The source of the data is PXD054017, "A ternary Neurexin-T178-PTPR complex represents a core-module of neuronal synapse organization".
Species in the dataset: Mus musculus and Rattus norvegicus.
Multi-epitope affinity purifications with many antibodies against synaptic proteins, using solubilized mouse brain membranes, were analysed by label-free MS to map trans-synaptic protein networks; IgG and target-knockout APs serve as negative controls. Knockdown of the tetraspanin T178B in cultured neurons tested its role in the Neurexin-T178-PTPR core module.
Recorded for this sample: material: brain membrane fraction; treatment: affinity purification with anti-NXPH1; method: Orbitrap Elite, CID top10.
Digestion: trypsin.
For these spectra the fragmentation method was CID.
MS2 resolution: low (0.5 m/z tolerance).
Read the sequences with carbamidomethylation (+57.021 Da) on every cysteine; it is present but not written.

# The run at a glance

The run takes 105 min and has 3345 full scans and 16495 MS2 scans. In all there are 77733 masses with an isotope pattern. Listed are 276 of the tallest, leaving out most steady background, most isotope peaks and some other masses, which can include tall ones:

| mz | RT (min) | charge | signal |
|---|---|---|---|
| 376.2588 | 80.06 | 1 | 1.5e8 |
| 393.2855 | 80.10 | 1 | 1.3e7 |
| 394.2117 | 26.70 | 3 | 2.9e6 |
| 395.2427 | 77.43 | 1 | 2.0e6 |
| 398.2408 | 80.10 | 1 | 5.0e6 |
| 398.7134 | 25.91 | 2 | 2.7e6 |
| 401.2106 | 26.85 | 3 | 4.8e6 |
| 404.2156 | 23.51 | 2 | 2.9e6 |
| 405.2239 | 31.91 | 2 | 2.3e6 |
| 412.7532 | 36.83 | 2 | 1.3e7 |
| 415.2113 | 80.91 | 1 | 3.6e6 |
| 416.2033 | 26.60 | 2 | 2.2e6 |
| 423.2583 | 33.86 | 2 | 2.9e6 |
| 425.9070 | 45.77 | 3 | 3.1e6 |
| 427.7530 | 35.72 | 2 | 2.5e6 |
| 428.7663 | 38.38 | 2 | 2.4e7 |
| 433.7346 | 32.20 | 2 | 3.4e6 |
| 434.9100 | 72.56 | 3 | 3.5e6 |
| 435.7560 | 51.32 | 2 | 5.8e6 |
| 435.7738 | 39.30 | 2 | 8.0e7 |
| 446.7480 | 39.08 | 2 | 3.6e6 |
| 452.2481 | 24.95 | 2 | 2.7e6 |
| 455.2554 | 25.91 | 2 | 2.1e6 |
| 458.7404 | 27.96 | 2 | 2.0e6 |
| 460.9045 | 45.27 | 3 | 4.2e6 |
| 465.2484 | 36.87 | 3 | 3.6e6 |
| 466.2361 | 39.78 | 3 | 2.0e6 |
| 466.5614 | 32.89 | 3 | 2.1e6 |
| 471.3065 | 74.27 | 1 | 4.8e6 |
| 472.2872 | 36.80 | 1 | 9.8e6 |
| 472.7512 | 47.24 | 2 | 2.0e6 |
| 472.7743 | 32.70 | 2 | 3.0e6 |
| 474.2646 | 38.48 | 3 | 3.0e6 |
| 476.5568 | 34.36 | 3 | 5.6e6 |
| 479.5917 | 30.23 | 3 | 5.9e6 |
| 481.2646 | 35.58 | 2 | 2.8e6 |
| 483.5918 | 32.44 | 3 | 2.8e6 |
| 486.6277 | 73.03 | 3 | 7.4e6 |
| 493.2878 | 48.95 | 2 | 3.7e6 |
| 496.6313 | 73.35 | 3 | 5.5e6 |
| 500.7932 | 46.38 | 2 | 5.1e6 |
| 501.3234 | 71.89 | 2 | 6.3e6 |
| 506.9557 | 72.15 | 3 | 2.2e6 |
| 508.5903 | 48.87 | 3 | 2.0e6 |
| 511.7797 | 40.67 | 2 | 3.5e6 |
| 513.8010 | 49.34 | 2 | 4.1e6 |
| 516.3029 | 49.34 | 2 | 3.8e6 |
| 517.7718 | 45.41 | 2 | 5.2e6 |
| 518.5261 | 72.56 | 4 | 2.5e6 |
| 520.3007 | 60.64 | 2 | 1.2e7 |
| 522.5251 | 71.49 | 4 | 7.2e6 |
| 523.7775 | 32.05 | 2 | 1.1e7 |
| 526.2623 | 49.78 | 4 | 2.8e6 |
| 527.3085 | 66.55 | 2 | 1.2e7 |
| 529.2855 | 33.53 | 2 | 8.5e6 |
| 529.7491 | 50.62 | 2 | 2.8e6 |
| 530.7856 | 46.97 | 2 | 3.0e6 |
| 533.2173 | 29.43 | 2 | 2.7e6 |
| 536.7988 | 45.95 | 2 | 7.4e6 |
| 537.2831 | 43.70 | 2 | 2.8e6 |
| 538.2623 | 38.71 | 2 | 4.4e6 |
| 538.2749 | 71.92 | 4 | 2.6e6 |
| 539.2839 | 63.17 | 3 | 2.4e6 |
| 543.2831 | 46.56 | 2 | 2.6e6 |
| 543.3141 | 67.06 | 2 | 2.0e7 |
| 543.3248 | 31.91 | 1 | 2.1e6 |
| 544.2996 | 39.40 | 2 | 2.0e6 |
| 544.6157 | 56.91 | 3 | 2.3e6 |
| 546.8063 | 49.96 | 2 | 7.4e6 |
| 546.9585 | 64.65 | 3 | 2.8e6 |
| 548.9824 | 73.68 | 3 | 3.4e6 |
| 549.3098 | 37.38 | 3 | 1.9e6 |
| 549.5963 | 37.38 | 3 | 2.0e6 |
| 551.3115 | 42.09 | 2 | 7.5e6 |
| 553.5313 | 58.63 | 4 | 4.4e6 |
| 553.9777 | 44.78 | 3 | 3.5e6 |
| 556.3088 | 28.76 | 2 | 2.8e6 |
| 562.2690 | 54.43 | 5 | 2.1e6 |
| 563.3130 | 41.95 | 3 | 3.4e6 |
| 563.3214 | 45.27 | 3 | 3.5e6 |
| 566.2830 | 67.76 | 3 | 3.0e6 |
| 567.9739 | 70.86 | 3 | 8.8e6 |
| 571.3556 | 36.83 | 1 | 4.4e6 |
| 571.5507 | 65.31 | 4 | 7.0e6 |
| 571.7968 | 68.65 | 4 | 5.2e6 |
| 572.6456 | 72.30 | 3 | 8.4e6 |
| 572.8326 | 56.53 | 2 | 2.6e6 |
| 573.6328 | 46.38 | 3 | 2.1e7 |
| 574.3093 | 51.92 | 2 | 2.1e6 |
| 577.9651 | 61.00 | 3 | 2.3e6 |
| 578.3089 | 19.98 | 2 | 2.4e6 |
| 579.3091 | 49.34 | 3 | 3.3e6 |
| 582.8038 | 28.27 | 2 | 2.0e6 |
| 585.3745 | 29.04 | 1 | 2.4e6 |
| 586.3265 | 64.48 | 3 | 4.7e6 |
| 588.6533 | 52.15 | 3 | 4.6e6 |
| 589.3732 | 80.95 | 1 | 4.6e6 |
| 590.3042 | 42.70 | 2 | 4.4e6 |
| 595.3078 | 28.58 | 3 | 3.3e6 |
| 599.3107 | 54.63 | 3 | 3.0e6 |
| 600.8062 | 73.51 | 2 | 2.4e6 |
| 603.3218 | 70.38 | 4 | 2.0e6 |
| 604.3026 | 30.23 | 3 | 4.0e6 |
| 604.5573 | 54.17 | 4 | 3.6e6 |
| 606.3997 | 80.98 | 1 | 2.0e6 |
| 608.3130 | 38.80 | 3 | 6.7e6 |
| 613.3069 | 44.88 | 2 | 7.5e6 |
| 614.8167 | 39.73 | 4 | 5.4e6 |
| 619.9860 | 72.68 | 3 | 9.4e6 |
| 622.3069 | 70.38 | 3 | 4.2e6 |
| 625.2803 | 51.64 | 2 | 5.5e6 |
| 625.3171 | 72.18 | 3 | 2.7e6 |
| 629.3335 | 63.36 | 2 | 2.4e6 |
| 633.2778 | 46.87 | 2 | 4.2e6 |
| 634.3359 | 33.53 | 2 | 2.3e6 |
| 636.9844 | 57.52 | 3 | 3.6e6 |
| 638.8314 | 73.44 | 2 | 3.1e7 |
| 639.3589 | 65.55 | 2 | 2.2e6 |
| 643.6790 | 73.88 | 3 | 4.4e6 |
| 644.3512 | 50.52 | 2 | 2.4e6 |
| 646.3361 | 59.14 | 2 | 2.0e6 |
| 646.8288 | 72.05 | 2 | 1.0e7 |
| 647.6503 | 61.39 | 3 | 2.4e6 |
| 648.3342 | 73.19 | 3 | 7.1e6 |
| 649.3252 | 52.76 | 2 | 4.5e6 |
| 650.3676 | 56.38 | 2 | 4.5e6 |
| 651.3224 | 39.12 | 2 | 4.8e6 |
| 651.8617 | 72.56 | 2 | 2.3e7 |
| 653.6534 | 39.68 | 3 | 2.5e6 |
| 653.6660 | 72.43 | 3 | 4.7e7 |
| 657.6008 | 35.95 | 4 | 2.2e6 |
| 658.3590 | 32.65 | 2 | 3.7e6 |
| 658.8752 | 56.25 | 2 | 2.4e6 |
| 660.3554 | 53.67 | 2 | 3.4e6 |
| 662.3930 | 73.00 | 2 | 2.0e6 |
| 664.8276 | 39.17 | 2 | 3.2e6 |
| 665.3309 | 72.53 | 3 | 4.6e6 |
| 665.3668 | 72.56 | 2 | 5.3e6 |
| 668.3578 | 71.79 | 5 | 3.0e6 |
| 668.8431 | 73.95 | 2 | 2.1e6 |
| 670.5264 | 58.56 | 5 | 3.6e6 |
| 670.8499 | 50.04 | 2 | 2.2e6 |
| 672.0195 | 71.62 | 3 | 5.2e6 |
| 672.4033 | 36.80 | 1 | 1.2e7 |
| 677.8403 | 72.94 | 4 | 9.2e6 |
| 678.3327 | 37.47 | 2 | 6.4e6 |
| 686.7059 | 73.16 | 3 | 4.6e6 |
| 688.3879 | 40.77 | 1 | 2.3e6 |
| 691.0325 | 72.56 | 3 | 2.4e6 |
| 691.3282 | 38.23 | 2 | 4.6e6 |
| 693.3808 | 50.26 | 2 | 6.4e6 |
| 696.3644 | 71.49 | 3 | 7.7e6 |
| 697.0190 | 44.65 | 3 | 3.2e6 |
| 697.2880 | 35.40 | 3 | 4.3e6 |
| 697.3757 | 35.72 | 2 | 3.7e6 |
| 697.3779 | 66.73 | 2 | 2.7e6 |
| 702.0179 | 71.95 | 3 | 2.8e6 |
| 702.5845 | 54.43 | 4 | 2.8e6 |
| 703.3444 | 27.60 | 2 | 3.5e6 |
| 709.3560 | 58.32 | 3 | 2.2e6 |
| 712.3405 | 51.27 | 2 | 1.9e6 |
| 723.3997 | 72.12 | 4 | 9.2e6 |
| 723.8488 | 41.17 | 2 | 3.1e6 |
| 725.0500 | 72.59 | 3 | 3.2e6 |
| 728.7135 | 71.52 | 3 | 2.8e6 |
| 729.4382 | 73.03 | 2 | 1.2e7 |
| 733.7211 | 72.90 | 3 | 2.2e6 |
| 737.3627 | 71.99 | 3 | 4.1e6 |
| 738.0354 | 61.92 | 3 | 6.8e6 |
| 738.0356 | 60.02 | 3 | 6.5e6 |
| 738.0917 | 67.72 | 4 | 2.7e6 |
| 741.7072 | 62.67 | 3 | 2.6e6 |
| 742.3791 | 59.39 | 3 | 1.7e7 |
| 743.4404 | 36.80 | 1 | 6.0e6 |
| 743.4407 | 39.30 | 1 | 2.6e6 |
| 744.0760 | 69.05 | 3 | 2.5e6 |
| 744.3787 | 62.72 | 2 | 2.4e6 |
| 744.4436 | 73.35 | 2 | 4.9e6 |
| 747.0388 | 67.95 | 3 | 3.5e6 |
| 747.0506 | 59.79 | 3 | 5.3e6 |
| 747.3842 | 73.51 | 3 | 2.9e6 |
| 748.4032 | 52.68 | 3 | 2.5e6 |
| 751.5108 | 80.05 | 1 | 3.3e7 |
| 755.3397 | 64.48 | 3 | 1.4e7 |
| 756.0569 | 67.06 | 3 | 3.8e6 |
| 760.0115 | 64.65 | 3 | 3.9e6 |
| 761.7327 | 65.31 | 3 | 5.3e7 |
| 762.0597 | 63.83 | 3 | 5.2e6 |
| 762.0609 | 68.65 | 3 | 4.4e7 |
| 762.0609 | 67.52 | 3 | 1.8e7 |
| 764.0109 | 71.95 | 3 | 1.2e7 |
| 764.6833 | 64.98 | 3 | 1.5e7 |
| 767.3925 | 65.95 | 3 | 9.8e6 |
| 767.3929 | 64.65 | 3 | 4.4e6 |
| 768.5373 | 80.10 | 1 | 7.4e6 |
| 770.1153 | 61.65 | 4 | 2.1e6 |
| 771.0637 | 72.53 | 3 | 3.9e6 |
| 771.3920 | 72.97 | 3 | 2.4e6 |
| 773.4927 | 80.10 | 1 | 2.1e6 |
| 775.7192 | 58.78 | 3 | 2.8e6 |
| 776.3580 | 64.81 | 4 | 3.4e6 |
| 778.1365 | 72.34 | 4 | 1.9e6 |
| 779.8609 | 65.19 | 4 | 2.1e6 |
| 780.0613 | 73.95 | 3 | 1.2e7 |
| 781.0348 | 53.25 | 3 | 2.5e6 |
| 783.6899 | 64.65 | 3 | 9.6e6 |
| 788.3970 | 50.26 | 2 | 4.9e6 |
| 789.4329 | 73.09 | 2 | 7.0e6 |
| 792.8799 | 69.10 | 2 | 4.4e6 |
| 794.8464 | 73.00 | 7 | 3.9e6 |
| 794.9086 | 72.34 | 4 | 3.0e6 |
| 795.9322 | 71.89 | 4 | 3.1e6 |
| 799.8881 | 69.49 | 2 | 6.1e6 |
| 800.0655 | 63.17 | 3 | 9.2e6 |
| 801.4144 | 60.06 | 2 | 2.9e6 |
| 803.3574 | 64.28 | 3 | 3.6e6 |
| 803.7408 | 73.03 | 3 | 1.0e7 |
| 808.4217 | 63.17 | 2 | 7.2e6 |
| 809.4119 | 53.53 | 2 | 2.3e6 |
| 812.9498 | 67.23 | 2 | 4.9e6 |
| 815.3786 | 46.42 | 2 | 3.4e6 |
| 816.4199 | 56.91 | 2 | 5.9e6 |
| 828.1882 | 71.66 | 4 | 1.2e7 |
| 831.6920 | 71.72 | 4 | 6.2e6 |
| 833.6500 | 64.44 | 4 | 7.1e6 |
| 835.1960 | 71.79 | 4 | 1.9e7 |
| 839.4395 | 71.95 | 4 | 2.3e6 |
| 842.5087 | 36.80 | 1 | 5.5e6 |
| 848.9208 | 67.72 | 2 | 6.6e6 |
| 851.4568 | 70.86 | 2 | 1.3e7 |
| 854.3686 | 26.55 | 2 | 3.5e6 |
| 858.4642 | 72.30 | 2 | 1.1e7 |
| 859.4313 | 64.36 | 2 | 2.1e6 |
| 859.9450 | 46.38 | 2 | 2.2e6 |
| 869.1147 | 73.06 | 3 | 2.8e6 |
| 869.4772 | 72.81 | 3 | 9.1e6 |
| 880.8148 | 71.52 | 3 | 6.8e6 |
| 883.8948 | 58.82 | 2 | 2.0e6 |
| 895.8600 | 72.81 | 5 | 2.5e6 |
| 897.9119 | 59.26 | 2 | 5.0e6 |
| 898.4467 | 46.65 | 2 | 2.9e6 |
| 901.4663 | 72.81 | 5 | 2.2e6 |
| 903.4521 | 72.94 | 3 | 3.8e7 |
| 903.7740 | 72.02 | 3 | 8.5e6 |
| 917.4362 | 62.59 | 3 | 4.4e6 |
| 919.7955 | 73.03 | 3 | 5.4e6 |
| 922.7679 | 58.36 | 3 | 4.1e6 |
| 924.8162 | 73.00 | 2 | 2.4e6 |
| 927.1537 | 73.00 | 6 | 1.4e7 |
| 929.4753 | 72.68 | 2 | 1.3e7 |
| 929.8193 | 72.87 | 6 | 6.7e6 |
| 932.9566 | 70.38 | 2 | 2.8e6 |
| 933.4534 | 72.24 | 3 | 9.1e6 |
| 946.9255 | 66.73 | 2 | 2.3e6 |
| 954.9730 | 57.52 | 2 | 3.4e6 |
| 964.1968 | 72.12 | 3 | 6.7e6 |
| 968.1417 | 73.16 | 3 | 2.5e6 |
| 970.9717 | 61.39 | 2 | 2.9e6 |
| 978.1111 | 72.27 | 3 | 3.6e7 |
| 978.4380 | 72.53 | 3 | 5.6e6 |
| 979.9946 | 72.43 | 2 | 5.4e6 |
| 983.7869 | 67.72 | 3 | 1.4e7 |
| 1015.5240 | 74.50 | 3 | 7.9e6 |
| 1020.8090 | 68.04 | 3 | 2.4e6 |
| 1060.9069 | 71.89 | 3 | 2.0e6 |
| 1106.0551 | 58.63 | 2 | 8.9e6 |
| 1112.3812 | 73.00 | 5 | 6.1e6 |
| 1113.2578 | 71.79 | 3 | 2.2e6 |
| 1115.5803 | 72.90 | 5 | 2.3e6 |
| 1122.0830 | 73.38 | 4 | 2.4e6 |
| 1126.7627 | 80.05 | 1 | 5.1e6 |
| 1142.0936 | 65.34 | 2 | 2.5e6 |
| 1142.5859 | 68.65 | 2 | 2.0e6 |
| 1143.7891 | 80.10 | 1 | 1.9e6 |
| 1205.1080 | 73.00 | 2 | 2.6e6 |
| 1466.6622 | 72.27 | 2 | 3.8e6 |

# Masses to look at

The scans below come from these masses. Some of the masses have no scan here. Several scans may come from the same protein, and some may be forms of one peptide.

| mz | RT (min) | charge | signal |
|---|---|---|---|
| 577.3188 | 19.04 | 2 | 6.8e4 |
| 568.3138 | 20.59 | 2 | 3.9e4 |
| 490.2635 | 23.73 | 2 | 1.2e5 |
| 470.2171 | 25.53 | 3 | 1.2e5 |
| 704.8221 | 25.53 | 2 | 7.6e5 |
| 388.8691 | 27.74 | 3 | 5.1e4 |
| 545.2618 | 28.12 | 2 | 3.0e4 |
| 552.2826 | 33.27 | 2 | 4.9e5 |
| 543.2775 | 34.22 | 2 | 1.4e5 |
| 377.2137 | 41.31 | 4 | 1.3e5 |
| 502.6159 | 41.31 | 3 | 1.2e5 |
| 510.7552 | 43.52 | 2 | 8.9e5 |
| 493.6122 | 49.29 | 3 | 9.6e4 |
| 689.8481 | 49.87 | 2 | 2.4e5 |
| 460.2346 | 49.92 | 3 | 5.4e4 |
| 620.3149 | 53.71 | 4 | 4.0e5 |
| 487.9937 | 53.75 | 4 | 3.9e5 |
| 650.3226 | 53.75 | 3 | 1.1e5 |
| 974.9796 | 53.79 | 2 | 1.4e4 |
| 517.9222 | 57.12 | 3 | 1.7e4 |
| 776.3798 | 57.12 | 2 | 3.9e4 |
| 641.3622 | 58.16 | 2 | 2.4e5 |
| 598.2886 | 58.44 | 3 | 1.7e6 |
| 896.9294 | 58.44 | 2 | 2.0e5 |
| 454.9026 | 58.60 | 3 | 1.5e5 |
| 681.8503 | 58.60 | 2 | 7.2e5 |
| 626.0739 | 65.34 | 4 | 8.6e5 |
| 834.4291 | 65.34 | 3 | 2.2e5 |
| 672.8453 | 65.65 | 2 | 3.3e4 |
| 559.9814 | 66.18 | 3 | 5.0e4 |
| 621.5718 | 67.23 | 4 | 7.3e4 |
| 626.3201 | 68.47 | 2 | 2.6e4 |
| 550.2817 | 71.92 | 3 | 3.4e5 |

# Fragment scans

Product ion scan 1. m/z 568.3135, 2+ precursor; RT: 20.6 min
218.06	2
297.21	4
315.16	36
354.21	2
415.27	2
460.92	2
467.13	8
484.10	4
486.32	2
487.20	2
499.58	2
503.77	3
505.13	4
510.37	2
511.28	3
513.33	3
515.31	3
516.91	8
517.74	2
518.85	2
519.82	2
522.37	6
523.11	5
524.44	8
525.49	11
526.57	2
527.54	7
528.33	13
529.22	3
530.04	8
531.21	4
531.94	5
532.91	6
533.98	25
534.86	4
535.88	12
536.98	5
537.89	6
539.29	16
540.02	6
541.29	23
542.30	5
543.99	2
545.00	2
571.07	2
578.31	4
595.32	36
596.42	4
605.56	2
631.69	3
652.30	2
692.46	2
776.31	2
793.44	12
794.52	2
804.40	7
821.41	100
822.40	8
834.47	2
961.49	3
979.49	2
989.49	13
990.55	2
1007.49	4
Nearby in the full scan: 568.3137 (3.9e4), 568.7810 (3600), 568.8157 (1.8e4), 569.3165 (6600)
Peptide: RS[Dehydrated]QLQPEPAK
How sure: good, 85%
From: ERC protein 2 (Erc2, Q6PH08)
Fragment annotation: y2 at 218.06, y3 at 315.16, y5 at 541.29, y9 at 979.49, b3 at 354.21, b5 at 595.32, b6 at 692.46, b7 at 821.41, b9 at 989.49, y3-H2O at 297.21, y6-NH3 at 652.30, b5-NH3 at 578.31, b7-NH3 at 804.40, a7 at 793.44, y5 isotope at 542.30, b5 isotope at 596.42, b7 isotope at 822.40, b9 isotope at 990.55

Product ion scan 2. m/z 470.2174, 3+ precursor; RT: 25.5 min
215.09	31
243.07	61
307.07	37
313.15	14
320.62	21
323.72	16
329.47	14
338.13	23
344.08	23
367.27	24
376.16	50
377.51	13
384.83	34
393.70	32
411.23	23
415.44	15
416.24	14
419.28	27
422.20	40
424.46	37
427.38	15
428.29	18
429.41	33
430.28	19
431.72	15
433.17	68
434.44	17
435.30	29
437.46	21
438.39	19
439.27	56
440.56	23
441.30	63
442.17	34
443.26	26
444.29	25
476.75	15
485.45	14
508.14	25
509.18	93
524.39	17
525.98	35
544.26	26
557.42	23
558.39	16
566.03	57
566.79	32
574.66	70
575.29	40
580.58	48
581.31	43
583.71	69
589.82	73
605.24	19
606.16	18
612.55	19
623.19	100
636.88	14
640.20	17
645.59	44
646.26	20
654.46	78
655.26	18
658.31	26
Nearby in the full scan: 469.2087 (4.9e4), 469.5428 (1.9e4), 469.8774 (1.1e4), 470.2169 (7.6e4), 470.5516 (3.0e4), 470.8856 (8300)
Peptide: LETLSNQNSDCK
How sure: firm, 99%
From: ERC protein 2 (Erc2, Q6PH08)
Fragment annotation: y2 at 307.07, y3 at 422.20, y4 at 509.18, y5 at 623.19, y6(2+) at 376.16, y7(2+) at 433.17, y8(2+) at 476.75, y10(2+) at 583.71, b2 at 243.07, b3 at 344.08, b5 at 544.26, b6 at 658.31, b7(2+) at 393.70, a2 at 215.09

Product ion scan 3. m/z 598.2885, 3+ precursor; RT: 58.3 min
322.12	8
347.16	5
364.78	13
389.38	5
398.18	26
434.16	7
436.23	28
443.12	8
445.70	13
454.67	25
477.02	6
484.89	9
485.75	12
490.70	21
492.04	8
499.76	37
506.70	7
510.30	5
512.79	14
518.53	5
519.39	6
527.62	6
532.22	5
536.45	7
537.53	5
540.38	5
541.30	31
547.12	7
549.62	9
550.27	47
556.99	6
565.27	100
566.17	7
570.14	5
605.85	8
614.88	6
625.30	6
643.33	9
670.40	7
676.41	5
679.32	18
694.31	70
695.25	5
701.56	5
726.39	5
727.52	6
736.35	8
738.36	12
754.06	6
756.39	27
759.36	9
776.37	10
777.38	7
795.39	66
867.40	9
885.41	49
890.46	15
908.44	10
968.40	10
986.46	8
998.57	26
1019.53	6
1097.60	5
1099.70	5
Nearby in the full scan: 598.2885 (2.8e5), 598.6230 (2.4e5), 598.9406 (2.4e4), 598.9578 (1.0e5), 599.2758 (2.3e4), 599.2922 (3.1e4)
Peptide: GAEHFTIELTEENFR
How sure: firm, 99%
From: ERC protein 2 (Erc2, Q6PH08)
Fragment annotation: y3 at 436.23, y4 at 565.27, y5 at 694.31, y6 at 795.39, y6(2+) at 398.18, y7 at 908.44, y7(2+) at 454.67, y8(2+) at 519.39, y12(3+) at 512.79, b6 at 643.33, b7 at 756.39, b8 at 885.41, b8(2+) at 443.12, b9 at 998.57, b9(2+) at 499.76, b10(2+) at 550.27, b11(2+) at 614.88, b12(2+) at 679.32, b13(2+) at 736.35, y7-H2O at 890.46, y7-H2O(2+) at 445.70, y8-H2O at 1019.53, y12-H2O(2+) at 759.36, b6-H2O at 625.30, b7-H2O at 738.36, b8-H2O at 867.40, b9-H2O(2+) at 490.70, b10-H2O(2+) at 541.30, b11-H2O(2+) at 605.85, y4 isotope at 566.17, y5 isotope at 695.25

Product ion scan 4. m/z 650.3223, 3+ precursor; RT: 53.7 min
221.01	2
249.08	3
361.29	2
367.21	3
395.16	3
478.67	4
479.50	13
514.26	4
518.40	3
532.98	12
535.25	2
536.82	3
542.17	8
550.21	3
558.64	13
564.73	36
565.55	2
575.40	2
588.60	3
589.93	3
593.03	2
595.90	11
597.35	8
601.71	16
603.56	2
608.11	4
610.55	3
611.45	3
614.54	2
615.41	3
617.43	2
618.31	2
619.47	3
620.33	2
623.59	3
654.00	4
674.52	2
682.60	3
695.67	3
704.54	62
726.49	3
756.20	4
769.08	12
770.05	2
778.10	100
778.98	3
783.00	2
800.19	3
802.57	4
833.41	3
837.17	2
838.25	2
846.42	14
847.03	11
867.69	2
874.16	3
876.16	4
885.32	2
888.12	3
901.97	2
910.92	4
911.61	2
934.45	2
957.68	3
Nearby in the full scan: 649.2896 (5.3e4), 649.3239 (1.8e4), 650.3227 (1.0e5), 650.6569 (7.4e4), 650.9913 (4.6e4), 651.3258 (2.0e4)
Against scan 3, the neutral mass is about 156.10 Da heavier. Shared peaks include scan 3's b7 and b8. Shifted by that mass, divided by the ion's charge: scan 3's y7(2+) to 532.98 (y8(2+) here), y8(2+) to 597.35 (y9(2+) here), y12(3+) to 564.73 (y13(3+) here).
Peptide: GAEHFTIELTEENFRR
How sure: firm, 99%
From: ERC protein 2 (Erc2, Q6PH08)
Fragment annotation: y8(2+) at 532.98, y9(2+) at 597.35, y10(2+) at 654.00, y11(2+) at 704.54, y12(2+) at 778.10, y13(2+) at 846.42, y13(3+) at 564.73, y14(2+) at 910.92, b4 at 395.16, b5 at 542.17, b7 at 756.20, b8 at 885.32, y12-H2O(2+) at 769.08, y13-H2O(3+) at 558.64, y14-H2O(3+) at 601.71

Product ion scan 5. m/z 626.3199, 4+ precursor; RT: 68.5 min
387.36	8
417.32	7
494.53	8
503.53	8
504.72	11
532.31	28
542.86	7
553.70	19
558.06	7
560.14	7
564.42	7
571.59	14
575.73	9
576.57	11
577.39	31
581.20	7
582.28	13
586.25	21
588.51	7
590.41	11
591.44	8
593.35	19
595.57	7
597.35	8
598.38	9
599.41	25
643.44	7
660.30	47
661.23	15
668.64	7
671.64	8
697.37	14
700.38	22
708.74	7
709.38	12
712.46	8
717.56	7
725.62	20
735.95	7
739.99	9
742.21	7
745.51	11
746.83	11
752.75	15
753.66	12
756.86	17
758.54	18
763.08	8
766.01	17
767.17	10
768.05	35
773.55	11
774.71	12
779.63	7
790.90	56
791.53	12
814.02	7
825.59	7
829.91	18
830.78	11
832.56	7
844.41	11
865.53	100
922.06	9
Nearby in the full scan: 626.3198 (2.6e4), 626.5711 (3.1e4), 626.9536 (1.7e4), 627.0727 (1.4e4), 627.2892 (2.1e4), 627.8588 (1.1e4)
Peptide: VSHEEN[Deamidated]QHLQLTIQALQDELR
How sure: fair, 80%
Runners-up: VSHEENQ[Deamidated]HLQLTIQALQDELR (speculative, 10%); VSHEENQHLQ[Deamidated]LTIQALQDELR (speculative, 5%)
From: ERC protein 2 (Erc2, Q6PH08)
Fragment annotation for the leading candidate: y3 at 417.32, y4 at 532.31, y5 at 660.30, y6 at 773.55, y6(2+) at 387.36, y7 at 844.41, b5 at 582.28, b6 at 697.37, b12(2+) at 709.38, b13(2+) at 766.01, b14(2+) at 829.91, b15(2+) at 865.53, b15(3+) at 577.39, b16(2+) at 922.06, y5 isotope at 661.23

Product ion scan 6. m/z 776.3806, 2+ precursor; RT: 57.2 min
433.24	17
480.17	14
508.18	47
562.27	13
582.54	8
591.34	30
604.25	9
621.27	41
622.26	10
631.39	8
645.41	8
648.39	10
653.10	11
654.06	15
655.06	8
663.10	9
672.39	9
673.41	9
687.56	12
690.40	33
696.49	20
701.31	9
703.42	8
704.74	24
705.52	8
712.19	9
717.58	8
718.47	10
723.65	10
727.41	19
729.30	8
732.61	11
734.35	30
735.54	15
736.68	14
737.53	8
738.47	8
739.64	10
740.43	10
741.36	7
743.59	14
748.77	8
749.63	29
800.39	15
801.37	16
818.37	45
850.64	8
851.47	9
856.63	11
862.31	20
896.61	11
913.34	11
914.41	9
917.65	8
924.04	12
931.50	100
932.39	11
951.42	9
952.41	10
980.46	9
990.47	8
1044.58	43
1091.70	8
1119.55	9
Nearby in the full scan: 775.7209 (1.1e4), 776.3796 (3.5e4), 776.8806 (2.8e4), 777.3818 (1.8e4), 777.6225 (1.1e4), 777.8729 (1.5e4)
Peptide: [Formyl]-DLNHLLQQESGNR
How sure: good, 90%
From: ERC protein 2 (Erc2, Q6PH08)
Fragment annotation: y4 at 433.24, y5 at 562.27, y6 at 690.40, y7 at 818.37, y8 at 931.50, y9 at 1044.58, y10(2+) at 591.34, y11(2+) at 648.39, b4 at 508.18, b5 at 621.27, b6 at 734.35, b8 at 990.47, b9 at 1119.55, y7-H2O at 800.39, y7-NH3 at 801.37, b5-NH3 at 604.25, a4 at 480.17, b5 isotope at 622.26, b6 isotope at 735.54, y8 isotope at 932.39

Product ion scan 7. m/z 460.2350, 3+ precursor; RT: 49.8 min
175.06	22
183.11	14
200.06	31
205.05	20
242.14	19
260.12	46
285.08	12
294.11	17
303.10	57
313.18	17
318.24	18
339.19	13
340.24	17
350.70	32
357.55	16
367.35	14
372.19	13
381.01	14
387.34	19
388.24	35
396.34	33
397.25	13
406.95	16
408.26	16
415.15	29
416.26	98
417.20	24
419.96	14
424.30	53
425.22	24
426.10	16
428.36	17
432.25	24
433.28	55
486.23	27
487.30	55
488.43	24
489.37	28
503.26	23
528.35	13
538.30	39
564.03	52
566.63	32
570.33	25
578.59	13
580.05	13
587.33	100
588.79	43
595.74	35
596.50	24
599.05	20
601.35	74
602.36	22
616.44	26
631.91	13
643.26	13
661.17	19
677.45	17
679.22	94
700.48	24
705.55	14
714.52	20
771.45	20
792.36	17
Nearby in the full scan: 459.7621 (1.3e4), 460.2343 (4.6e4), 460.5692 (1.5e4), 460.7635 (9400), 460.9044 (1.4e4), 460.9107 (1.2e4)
Peptide: DSTM[Oxidation]LDLQAQLK
How sure: firm, 99%
From: ERC protein 2 (Erc2, Q6PH08)
Fragment annotation: y2 at 260.12, y3 at 388.24, y5 at 587.33, y6 at 700.48, y6(2+) at 350.70, y7(2+) at 408.26, y9(2+) at 538.30, y10(2+) at 588.79, b6 at 679.22, b6(2+) at 340.24, b7 at 792.36, y2-H2O at 242.14, y5-NH3 at 570.33, b6-H2O at 661.17, b9-H2O(2+) at 487.30, a2 at 175.06

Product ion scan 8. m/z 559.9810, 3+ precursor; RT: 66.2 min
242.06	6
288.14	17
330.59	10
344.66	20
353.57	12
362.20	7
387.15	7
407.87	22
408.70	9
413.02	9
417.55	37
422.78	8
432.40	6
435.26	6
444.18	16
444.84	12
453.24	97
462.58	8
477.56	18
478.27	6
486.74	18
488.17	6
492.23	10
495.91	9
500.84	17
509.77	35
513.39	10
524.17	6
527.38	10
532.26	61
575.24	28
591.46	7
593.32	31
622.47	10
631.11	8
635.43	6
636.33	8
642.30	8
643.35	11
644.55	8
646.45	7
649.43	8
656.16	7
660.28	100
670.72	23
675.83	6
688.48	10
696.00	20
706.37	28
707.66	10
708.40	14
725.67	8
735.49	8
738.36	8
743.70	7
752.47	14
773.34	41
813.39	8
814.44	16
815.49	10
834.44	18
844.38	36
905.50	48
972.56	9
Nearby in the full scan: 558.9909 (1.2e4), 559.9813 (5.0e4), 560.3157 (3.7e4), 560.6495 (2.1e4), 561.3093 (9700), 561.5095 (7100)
Peptide: HLQLTIQALQDELR
How sure: firm, 99%
From: ERC protein 2 (Erc2, Q6PH08)
Fragment annotation: y2 at 288.14, y4 at 532.26, y5 at 660.28, y5(2+) at 330.59, y6 at 773.34, y6(2+) at 387.15, y7 at 844.38, y7(2+) at 422.78, y8 at 972.56, y8(2+) at 486.74, b4 at 492.23, b5 at 593.32, b6 at 706.37, b7 at 834.44, b7(2+) at 417.55, b8 at 905.50, b8(2+) at 453.24, b9(2+) at 509.77, b12(2+) at 696.00, b13(2+) at 752.47, y5-H2O at 642.30, b3-NH3 at 362.20, b8-H2O(2+) at 444.18, b9-H2O(2+) at 500.84, b11-H2O(2+) at 622.47

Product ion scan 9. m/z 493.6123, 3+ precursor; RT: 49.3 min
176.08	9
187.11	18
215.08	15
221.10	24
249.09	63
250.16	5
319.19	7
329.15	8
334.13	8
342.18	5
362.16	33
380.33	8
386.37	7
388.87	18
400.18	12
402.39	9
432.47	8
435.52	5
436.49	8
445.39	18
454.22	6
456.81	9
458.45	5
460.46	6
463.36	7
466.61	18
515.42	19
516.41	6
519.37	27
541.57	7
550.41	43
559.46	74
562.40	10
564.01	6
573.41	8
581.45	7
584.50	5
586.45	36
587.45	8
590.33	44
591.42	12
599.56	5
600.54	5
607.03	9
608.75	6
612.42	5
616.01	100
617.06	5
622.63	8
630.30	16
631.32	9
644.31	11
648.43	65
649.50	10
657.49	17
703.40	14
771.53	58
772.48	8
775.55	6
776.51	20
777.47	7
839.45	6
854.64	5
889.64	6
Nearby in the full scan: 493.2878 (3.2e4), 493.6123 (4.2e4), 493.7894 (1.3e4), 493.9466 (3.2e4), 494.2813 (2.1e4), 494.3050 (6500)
Peptide: [Gln->pyro-Glu]-QHIEVLKESLTAK
How sure: firm, 99%
From: ERC protein 2 (Erc2, Q6PH08) (or a close relative)
Fragment annotation: y3 at 319.19, y5 at 519.37, y6 at 648.43, y7 at 776.51, y7(2+) at 388.87, y8 at 889.64, y8(2+) at 445.39, y10(2+) at 559.46, y11(2+) at 616.01, y12(3+) at 456.81, b2 at 249.09, b3 at 362.16, b5 at 590.33, b6 at 703.40, y8-H2O(2+) at 436.49, y10-H2O(2+) at 550.41, y11-H2O(2+) at 607.03, b9-H2O(2+) at 515.42, a2 at 221.10, a3 at 334.13, b5 isotope at 591.42, y6 isotope at 649.50, y7 isotope at 777.47

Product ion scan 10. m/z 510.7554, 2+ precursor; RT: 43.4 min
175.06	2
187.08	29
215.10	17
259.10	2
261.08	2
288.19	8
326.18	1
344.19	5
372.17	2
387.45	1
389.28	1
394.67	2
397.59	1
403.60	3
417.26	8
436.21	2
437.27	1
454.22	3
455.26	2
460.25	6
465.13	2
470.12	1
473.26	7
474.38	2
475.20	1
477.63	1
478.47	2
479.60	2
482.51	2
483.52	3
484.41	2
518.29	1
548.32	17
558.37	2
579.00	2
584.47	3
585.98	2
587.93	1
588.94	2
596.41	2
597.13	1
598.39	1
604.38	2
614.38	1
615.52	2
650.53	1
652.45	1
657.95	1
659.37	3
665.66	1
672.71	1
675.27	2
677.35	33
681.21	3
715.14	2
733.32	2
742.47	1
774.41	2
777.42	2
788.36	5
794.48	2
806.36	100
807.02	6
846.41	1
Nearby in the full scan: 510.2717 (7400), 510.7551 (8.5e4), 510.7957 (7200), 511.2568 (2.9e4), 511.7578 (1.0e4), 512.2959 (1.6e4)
Peptide: TLEEMELR
How sure: firm, 99%
From: ERC protein 2 (Erc2, Q6PH08) (or a close relative)
Fragment annotation: y2 at 288.19, y3 at 417.26, y4 at 548.32, y5 at 677.35, y6 at 806.36, y7(2+) at 460.25, b2 at 215.10, b3 at 344.19, b4 at 473.26, b5 at 604.38, y5-H2O at 659.37, y6-H2O at 788.36, a2 at 187.08, b4 isotope at 474.38

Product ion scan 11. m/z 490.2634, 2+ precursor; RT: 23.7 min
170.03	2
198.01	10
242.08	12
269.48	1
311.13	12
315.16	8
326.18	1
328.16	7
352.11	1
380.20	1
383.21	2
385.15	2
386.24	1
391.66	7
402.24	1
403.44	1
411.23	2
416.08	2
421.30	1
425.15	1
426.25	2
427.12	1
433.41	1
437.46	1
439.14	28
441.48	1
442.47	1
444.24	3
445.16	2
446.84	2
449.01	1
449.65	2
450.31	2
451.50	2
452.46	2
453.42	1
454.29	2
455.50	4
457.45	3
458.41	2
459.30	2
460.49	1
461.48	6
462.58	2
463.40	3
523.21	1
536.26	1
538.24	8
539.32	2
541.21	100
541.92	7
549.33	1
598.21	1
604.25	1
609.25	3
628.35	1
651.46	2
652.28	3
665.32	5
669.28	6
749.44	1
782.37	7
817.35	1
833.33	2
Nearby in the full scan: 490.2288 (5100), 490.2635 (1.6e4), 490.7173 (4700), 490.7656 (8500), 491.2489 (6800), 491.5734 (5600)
Relative to scan 1, the neutral mass is about 156.10 Da lighter. The peaks in common include scan 1's y3 and y5. Moved by the same mass: that scan's b3 to 198.01 (b2 here), b5 to 439.14 (b4 here), b7 to 665.32 (b6 here), b9 to 833.33 (b8 here).
Peptide: S[Dehydrated]QLQPEPAK
How sure: good, 85%
From: ERC protein 2 (Erc2, Q6PH08)
Fragment annotation: y3 at 315.16, y4 at 444.24, y5 at 541.21, y6 at 669.28, y7 at 782.37, y7(2+) at 391.66, b2 at 198.01, b3 at 311.13, b4 at 439.14, b6 at 665.32, b8 at 833.33, y6-NH3 at 652.28

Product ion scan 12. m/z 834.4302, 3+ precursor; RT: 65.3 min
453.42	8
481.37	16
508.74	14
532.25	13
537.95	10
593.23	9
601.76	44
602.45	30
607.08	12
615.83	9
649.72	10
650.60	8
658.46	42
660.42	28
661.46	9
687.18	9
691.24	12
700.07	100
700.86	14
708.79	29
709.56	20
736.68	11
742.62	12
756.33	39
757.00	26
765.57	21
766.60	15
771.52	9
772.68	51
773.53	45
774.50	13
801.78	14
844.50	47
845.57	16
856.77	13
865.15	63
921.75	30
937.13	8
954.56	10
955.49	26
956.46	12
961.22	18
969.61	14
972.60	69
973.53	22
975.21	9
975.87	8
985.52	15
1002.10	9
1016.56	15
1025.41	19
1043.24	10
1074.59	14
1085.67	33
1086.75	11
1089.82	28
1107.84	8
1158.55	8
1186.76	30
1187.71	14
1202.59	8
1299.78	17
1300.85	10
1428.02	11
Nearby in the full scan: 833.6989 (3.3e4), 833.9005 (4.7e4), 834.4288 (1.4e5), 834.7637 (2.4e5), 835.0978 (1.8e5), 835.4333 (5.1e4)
Against scan 8, this peptide measures about 823.35 Da heavier. The peaks in common include scan 8's y4, y5, y6, y7 and y8. Moved by the same mass, divided by the ion's charge: scan 8's b8(2+) to 865.15 (b15(2+) here), b9(2+) to 921.75 (b16(2+) here), b12(2+) to 1107.84 (b19(2+) here).
Peptide: VSHEENQHLQLTIQALQDELR
How sure: firm, 99%
From: ERC protein 2 (Erc2, Q6PH08)
Fragment annotation: y4 at 532.25, y5 at 660.42, y6 at 773.53, y7 at 844.50, y8 at 972.60, y9 at 1085.67, y10 at 1186.76, y11 at 1299.78, y17(2+) at 1025.41, y18(2+) at 1089.82, y19(3+) at 772.68, y20(3+) at 801.78, b4 at 453.42, b8(2+) at 481.37, b9 at 1074.59, b9(2+) at 537.95, b10 at 1202.59, b10(2+) at 601.76, b11(2+) at 658.46, b13(2+) at 765.57, b15(2+) at 865.15, b16(2+) at 921.75, b17(2+) at 985.52, b18(2+) at 1043.24, b19(2+) at 1107.84, y8-H2O at 954.56, b12-H2O(2+) at 700.07, y5 isotope at 661.46, y6 isotope at 774.50, y7 isotope at 845.57, y8 isotope at 973.53, y9 isotope at 1086.75, y10 isotope at 1187.71, y11 isotope at 1300.85

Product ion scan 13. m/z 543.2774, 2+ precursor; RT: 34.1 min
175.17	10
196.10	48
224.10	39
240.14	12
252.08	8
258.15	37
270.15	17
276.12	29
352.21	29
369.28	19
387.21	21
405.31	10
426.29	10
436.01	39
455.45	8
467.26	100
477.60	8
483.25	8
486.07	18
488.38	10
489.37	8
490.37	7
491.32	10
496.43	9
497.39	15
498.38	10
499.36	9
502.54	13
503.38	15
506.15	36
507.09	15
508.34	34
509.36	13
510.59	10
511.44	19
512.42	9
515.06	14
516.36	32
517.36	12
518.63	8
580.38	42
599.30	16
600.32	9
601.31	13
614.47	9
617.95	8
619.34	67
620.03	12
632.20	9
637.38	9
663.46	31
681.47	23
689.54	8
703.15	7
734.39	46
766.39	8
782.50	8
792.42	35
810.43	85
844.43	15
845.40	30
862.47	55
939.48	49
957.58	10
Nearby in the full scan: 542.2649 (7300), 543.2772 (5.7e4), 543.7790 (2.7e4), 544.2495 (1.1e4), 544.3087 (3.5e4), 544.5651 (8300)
Peptide: no reliable match

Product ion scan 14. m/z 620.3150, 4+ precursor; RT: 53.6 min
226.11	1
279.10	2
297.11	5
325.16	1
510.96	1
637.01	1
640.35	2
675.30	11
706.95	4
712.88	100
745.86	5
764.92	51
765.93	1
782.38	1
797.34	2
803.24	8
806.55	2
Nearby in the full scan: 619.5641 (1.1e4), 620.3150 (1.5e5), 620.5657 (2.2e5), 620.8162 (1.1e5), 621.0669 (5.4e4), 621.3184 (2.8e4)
Peptide: AN[Deamidated]GVLNTEDREEEIKQIEVYK
How sure: tentative, 60%
Runners-up: ANGVLN[Deamidated]TEDREEEIKQIEVYK (speculative, 10%)
From: ERC protein 2 (Erc2, Q6PH08), if the peptide is right
Fragment annotation for the leading candidate: y16(3+) at 675.30, y17(3+) at 712.88, y18(3+) at 745.86, y19(3+) at 764.92, y20(3+) at 803.24

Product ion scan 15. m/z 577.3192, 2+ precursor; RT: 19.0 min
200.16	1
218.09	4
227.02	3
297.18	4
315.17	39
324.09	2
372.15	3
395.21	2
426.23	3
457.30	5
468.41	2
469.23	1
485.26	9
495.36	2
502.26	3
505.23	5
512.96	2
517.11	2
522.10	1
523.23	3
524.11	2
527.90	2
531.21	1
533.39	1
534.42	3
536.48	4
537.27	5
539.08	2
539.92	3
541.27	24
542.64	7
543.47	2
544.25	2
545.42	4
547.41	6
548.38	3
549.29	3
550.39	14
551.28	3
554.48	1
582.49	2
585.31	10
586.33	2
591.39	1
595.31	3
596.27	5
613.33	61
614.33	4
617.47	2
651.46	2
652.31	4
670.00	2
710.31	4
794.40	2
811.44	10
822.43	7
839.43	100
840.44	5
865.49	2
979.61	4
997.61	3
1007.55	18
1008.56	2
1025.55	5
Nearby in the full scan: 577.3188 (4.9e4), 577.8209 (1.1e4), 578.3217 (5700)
Against scan 1, this peptide measures about 18.01 Da heavier. Recurring here: scan 1's y2, y3 and y5. Shifted by that mass: scan 1's b3 to 372.15, b5 to 613.33, b6 to 710.31, b7 to 839.43, b9 to 1007.55.
Peptide: RSQLQPEPAK
How sure: firm, 99%
From: ERC protein 2 (Erc2, Q6PH08)
Fragment annotation: y2 at 218.09, y3 at 315.17, y5 at 541.27, y9 at 997.61, b3 at 372.15, b4 at 485.26, b5 at 613.33, b6 at 710.31, b7 at 839.43, b9 at 1007.55, y3-H2O at 297.18, y4-H2O at 426.23, y5-H2O at 523.23, y6-NH3 at 652.31, b2-NH3 at 227.02, b5-H2O at 595.31, b5-NH3 at 596.27, b7-NH3 at 822.43, a4 at 457.30, a5 at 585.31, a7 at 811.44, b5 isotope at 614.33, b7 isotope at 840.44, b9 isotope at 1008.56

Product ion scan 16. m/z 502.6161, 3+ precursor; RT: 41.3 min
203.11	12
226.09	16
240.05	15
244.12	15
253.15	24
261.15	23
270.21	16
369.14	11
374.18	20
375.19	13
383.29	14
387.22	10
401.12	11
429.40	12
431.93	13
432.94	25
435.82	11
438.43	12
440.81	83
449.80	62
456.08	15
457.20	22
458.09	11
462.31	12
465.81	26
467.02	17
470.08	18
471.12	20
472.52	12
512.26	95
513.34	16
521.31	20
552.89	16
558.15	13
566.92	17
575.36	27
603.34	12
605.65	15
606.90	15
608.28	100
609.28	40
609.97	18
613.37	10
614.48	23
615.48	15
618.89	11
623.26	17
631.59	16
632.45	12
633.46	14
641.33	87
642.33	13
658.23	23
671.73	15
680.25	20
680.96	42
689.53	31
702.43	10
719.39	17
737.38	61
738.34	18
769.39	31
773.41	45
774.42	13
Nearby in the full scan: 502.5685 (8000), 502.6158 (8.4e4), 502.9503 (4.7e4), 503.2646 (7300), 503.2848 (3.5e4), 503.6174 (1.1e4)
Peptide: LRLEEKESFLNK
How sure: firm, 99%
From: ERC protein 2 (Erc2, Q6PH08)
Fragment annotation: y2 at 261.15, y3 at 374.18, y4 at 521.31, y5 at 608.28, y6 at 737.38, y6(2+) at 369.14, y10(2+) at 618.89, b2 at 270.21, b3 at 383.29, b4 at 512.26, b5 at 641.33, b6 at 769.39, b7(2+) at 449.80, b9(2+) at 566.92, b11(2+) at 680.25, y2-NH3 at 244.12, b2-NH3 at 253.15, b7-H2O(2+) at 440.81, a5 at 613.37, b10(2+) or b5-H2O at 623.26, b4 isotope at 513.34, y5 isotope at 609.28, b5 isotope at 642.33, y6 isotope at 738.34

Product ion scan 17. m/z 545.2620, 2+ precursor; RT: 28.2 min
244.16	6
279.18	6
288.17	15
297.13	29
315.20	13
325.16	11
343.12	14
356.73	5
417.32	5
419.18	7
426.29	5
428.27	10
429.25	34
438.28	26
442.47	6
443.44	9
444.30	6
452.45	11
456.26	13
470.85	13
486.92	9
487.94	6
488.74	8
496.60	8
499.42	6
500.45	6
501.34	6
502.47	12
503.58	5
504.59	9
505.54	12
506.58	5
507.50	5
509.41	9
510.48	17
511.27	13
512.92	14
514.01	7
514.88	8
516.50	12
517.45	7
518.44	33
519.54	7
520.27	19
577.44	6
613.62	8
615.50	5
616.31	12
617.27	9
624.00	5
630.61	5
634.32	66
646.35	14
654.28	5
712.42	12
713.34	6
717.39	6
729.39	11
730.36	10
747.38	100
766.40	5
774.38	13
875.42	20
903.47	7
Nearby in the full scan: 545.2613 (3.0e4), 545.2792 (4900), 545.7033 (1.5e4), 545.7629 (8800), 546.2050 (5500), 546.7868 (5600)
Peptide: AN[Deamidated]GVLNTEDR
How sure: good, 95%
From: ERC protein 2 (Erc2, Q6PH08)
Fragment annotation: y3 at 419.18, y4 at 520.27, y5 at 634.32, y6 at 747.38, y8 at 903.47, y8(2+) at 452.45, b3 at 244.16, b4 at 343.12, b5 at 456.26, y5-H2O at 616.31, y6-H2O at 729.39, b4-H2O at 325.16, b5-H2O at 438.28, b7-NH3 at 654.28, a4 at 315.20, a5 at 428.27

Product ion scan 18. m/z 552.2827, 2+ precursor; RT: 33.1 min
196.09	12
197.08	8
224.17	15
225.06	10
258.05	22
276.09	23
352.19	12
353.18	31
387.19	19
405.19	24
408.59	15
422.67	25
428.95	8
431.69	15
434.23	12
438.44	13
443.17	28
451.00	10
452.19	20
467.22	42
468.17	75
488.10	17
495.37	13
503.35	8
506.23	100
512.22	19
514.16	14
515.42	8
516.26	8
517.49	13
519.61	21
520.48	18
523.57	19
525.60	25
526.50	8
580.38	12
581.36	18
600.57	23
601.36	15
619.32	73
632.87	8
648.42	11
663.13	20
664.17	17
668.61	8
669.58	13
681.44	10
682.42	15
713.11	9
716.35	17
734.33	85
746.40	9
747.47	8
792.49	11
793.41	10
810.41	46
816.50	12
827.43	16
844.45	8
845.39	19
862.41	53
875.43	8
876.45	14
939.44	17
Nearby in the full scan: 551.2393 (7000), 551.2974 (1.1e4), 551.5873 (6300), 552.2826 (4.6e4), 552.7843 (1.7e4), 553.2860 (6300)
Peptide: QLQDLTEEK
How sure: firm, 99%
From: ERC protein 2 (Erc2, Q6PH08)
Fragment annotation: y2 at 276.09, y3 at 405.19, y4 at 506.23, y5 at 619.32, y6 at 734.33, y7 at 862.41, y7(2+) at 431.69, y3-H2O at 387.19, y6-H2O at 716.35, y7-H2O at 844.45, y7-NH3 at 845.39, b2-H2O at 224.17, b3-H2O at 352.19, b3-NH3 at 353.18, b4-H2O at 467.22, b4-NH3 at 468.17, b5-H2O at 580.38, b6-H2O at 681.44, b7-H2O at 810.41, b8-H2O at 939.44

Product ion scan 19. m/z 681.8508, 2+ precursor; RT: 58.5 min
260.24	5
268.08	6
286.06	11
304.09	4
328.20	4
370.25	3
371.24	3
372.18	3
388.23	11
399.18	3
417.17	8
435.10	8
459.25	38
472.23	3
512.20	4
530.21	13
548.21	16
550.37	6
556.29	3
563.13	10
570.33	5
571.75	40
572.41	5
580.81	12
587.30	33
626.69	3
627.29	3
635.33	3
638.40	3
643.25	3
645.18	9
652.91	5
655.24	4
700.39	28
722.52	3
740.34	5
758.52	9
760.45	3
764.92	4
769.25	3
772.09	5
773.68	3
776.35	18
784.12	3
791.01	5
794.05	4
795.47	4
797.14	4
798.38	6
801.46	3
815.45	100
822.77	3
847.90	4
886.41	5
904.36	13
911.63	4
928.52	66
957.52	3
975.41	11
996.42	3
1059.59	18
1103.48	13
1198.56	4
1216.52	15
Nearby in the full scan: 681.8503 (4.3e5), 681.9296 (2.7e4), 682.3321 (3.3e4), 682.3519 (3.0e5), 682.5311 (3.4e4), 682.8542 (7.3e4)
Against scan 7, this peptide measures about 16.00 Da lighter. Shared peaks include scan 7's y2, y3, y5 and y6. Shifted by that mass, divided by the ion's charge: scan 7's b7 to 776.35, y10(2+) to 580.81.
Peptide: DSTMLDLQAQLK
How sure: firm, 99%
From: ERC protein 2 (Erc2, Q6PH08)
Fragment annotation: y2 at 260.24, y3 at 388.23, y4 at 459.25, y5 at 587.30, y6 at 700.39, y7 at 815.45, y8 at 928.52, y9 at 1059.59, y10(2+) at 580.81, b3 at 304.09, b4 at 435.10, b5 at 548.21, b7 at 776.35, b8 at 904.36, b9 at 975.41, b10 at 1103.48, b11 at 1216.52, y3-H2O at 370.25, y3-NH3 at 371.24, y5-NH3 at 570.33, y7-NH3 at 798.38, y10-H2O(2+) at 571.75, b3-H2O at 286.06, b4-H2O at 417.17, b5-H2O at 530.21, b6-H2O at 645.18, b8-H2O at 886.41, b9-H2O at 957.52, b11-H2O at 1198.56

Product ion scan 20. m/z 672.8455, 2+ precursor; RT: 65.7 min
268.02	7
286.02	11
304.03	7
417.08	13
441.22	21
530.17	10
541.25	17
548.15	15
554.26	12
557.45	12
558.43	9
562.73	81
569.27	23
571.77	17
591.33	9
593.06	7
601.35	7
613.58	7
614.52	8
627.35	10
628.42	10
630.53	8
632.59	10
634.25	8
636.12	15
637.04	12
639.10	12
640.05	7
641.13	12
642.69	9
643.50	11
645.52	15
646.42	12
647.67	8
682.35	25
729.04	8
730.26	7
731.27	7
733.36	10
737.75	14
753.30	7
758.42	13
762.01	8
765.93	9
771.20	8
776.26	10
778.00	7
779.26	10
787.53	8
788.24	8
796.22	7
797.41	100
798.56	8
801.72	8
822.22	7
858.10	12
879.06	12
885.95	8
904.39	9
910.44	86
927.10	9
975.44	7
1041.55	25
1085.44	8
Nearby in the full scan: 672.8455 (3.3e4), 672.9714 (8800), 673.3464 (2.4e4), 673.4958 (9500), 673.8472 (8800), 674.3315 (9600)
Peptide: not identified

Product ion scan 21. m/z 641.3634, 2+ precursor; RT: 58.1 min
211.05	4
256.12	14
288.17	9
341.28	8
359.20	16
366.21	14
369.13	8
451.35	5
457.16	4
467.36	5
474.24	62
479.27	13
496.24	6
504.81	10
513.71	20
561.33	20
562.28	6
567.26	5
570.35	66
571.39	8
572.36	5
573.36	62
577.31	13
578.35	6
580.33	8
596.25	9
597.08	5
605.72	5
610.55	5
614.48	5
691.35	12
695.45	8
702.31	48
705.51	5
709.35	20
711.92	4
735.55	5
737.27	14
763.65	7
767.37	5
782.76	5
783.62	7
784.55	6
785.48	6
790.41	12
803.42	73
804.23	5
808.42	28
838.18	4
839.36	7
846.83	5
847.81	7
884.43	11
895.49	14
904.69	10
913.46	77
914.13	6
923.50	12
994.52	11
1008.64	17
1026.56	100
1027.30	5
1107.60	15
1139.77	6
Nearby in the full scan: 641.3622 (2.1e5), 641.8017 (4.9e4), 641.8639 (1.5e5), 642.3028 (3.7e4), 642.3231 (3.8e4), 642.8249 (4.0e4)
Peptide: AAILQT[Dehydrated]EVDALR
How sure: tentative, 45%
From: ERC protein 2 (Erc2, Q6PH08) (or a close relative), if the peptide is right
Fragment annotation: y2 at 288.17, y3 at 359.20, y4 at 474.24, y5 at 573.36, y6 at 702.31, y7 at 785.48, y8 at 913.46, y9 at 1026.56, y9(2+) at 513.71, y10 at 1139.77, y10(2+) at 570.35, b3 at 256.12, b4 at 369.13, b6 at 580.33, b7 at 709.35, b8 at 808.42, b9 at 923.50, b10 at 994.52, b11 at 1107.60, y7-H2O at 767.37, y9-H2O(2+) at 504.81, y10-H2O(2+) at 561.33, b5-H2O at 479.27, b7-H2O at 691.35, b8-H2O at 790.41, a9 or y8-H2O at 895.49

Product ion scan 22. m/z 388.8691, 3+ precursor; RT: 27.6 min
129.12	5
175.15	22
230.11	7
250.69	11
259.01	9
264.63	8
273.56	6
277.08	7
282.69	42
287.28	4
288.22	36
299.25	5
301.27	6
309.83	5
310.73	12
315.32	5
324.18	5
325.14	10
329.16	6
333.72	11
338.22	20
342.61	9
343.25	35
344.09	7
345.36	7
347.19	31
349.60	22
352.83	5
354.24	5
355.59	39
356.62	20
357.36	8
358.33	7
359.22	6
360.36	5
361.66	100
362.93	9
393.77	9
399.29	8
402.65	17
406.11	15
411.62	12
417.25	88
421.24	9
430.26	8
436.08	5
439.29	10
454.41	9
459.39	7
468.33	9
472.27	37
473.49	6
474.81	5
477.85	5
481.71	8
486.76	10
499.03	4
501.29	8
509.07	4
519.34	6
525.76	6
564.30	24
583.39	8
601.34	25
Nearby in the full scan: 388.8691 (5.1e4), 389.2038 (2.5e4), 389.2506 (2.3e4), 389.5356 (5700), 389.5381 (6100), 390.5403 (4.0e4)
Peptide: KTLEEM[Oxidation]ELR
How sure: firm, 99%
From: ERC protein 2 (Erc2, Q6PH08) (or a close relative)
Fragment annotation: y1 at 175.15, y2 at 288.22, y3 at 417.25, y4 at 564.30, y4(2+) at 282.69, y5(2+) at 347.19, y6(2+) at 411.62, y7(2+) at 468.33, b2 at 230.11, b3 at 343.25, b4 at 472.27, b5 at 601.34, b5(2+) at 301.27, b7(2+) at 439.29, y3-H2O at 399.29, b8-H2O(2+) at 486.76, a3 at 315.32

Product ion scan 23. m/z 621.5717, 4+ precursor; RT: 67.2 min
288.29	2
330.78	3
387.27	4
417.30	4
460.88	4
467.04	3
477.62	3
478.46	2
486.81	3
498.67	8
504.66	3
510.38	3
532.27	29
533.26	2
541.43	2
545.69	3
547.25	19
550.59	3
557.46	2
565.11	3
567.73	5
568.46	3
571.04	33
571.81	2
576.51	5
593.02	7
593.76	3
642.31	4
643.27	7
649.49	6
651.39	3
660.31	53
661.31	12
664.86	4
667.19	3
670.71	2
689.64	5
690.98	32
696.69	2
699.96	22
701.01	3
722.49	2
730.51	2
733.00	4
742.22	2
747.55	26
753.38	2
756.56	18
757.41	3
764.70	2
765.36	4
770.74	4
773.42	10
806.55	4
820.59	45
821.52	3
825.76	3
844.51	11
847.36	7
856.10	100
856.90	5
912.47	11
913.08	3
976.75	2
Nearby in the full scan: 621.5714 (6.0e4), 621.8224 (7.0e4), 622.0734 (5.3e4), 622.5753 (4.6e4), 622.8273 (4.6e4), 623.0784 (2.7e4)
Peptide: VSHE[Dehydrated]ENQHLQLTIQALQDELR
How sure: speculative, 30%
Runners-up: VSHEE[Dehydrated]NQHLQLTIQALQDELR (speculative, 30%); VS[Dehydrated]HEENQHLQLTIQALQDELR (speculative, 25%)
From: ERC protein 2 (Erc2, Q6PH08)
Fragment annotation for the leading candidate: y2 at 288.29, y4 at 532.27, y5 at 660.31, y6 at 773.42, y7 at 844.51, b12(2+) at 699.96, b13(2+) at 756.56, b14(2+) at 820.59, b15(2+) at 856.10, b15(3+) at 571.04, b16(2+) at 912.47, b12-H2O(2+) at 690.98, b13-H2O(2+) at 747.55, b14(3+) or b5-NH3 at 547.25, y4 isotope at 533.26, y5 isotope at 661.31

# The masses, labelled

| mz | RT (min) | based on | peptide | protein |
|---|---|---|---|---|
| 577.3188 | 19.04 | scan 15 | RSQLQPEPAK | Erc2 |
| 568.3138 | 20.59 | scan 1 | RS[Dehydrated]QLQPEPAK | Erc2 |
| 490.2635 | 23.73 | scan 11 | S[Dehydrated]QLQPEPAK | Erc2 |
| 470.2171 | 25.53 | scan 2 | LETLSNQNSDCK | Erc2 |
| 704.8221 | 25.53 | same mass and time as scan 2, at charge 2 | LETLSNQNSDCK | Erc2 |
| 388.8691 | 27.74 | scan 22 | KTLEEM[Oxidation]ELR | Erc2 (or a close relative) |
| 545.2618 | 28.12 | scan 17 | AN[Deamidated]GVLNTEDR | Erc2 |
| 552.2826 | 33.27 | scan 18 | QLQDLTEEK | Erc2 |
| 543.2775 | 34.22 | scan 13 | no label | - |
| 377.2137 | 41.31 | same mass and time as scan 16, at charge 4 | LRLEEKESFLNK | Erc2 |
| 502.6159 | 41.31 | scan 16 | LRLEEKESFLNK | Erc2 |
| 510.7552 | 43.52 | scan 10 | TLEEMELR | Erc2 (or a close relative) |
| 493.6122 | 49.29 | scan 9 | [Gln->pyro-Glu]-QHIEVLKESLTAK | Erc2 (or a close relative) |
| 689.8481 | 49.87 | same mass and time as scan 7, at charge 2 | DSTM[Oxidation]LDLQAQLK | Erc2 |
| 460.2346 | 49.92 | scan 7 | DSTM[Oxidation]LDLQAQLK | Erc2 |
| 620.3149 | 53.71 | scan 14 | AN[Deamidated]GVLNTEDREEEIKQIEVYK (uncertain) | Erc2, if the peptide is right |
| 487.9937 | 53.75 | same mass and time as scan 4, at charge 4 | GAEHFTIELTEENFRR | Erc2 |
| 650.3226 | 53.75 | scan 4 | GAEHFTIELTEENFRR | Erc2 |
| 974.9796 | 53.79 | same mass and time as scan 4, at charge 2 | GAEHFTIELTEENFRR | Erc2 |
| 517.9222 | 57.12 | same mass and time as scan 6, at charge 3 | [Formyl]-DLNHLLQQESGNR | Erc2 |
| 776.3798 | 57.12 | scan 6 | [Formyl]-DLNHLLQQESGNR | Erc2 |
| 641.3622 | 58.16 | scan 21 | AAILQT[Dehydrated]EVDALR (only a guess) | Erc2 (or a close relative), if the peptide is right |
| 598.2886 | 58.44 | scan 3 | GAEHFTIELTEENFR | Erc2 |
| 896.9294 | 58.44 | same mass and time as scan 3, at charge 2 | GAEHFTIELTEENFR | Erc2 |
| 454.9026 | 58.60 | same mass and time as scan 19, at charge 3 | DSTMLDLQAQLK | Erc2 |
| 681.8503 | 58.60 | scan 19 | DSTMLDLQAQLK | Erc2 |
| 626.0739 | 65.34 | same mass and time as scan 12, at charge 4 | VSHEENQHLQLTIQALQDELR | Erc2 |
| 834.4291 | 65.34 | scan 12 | VSHEENQHLQLTIQALQDELR | Erc2 |
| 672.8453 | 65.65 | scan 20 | no label | - |
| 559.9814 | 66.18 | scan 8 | HLQLTIQALQDELR | Erc2 |
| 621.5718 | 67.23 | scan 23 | VSHE[Dehydrated]ENQHLQLTIQALQDELR (site uncertain) | Erc2 |
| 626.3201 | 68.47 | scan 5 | VSHEEN[Deamidated]QHLQLTIQALQDELR (site uncertain) | Erc2 |
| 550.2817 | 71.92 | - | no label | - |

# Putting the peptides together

- Scans 1, 2, 3, 4, 5, 6, 7, 8, 9, 10, 11, 12, 15, 16, 17, 18, 19, 22 and 23: 15 peptides of ERC protein 2 (Erc2, Q6PH08). These scans cover residues 144-155, 213-233, 237-265, 282-290, 363-372, 406-415, 457-481, 497-508 and 512-520 of its 957 residues. 3 of the peptides could also come from a close relative. Scans 14 and 21 may belong here too.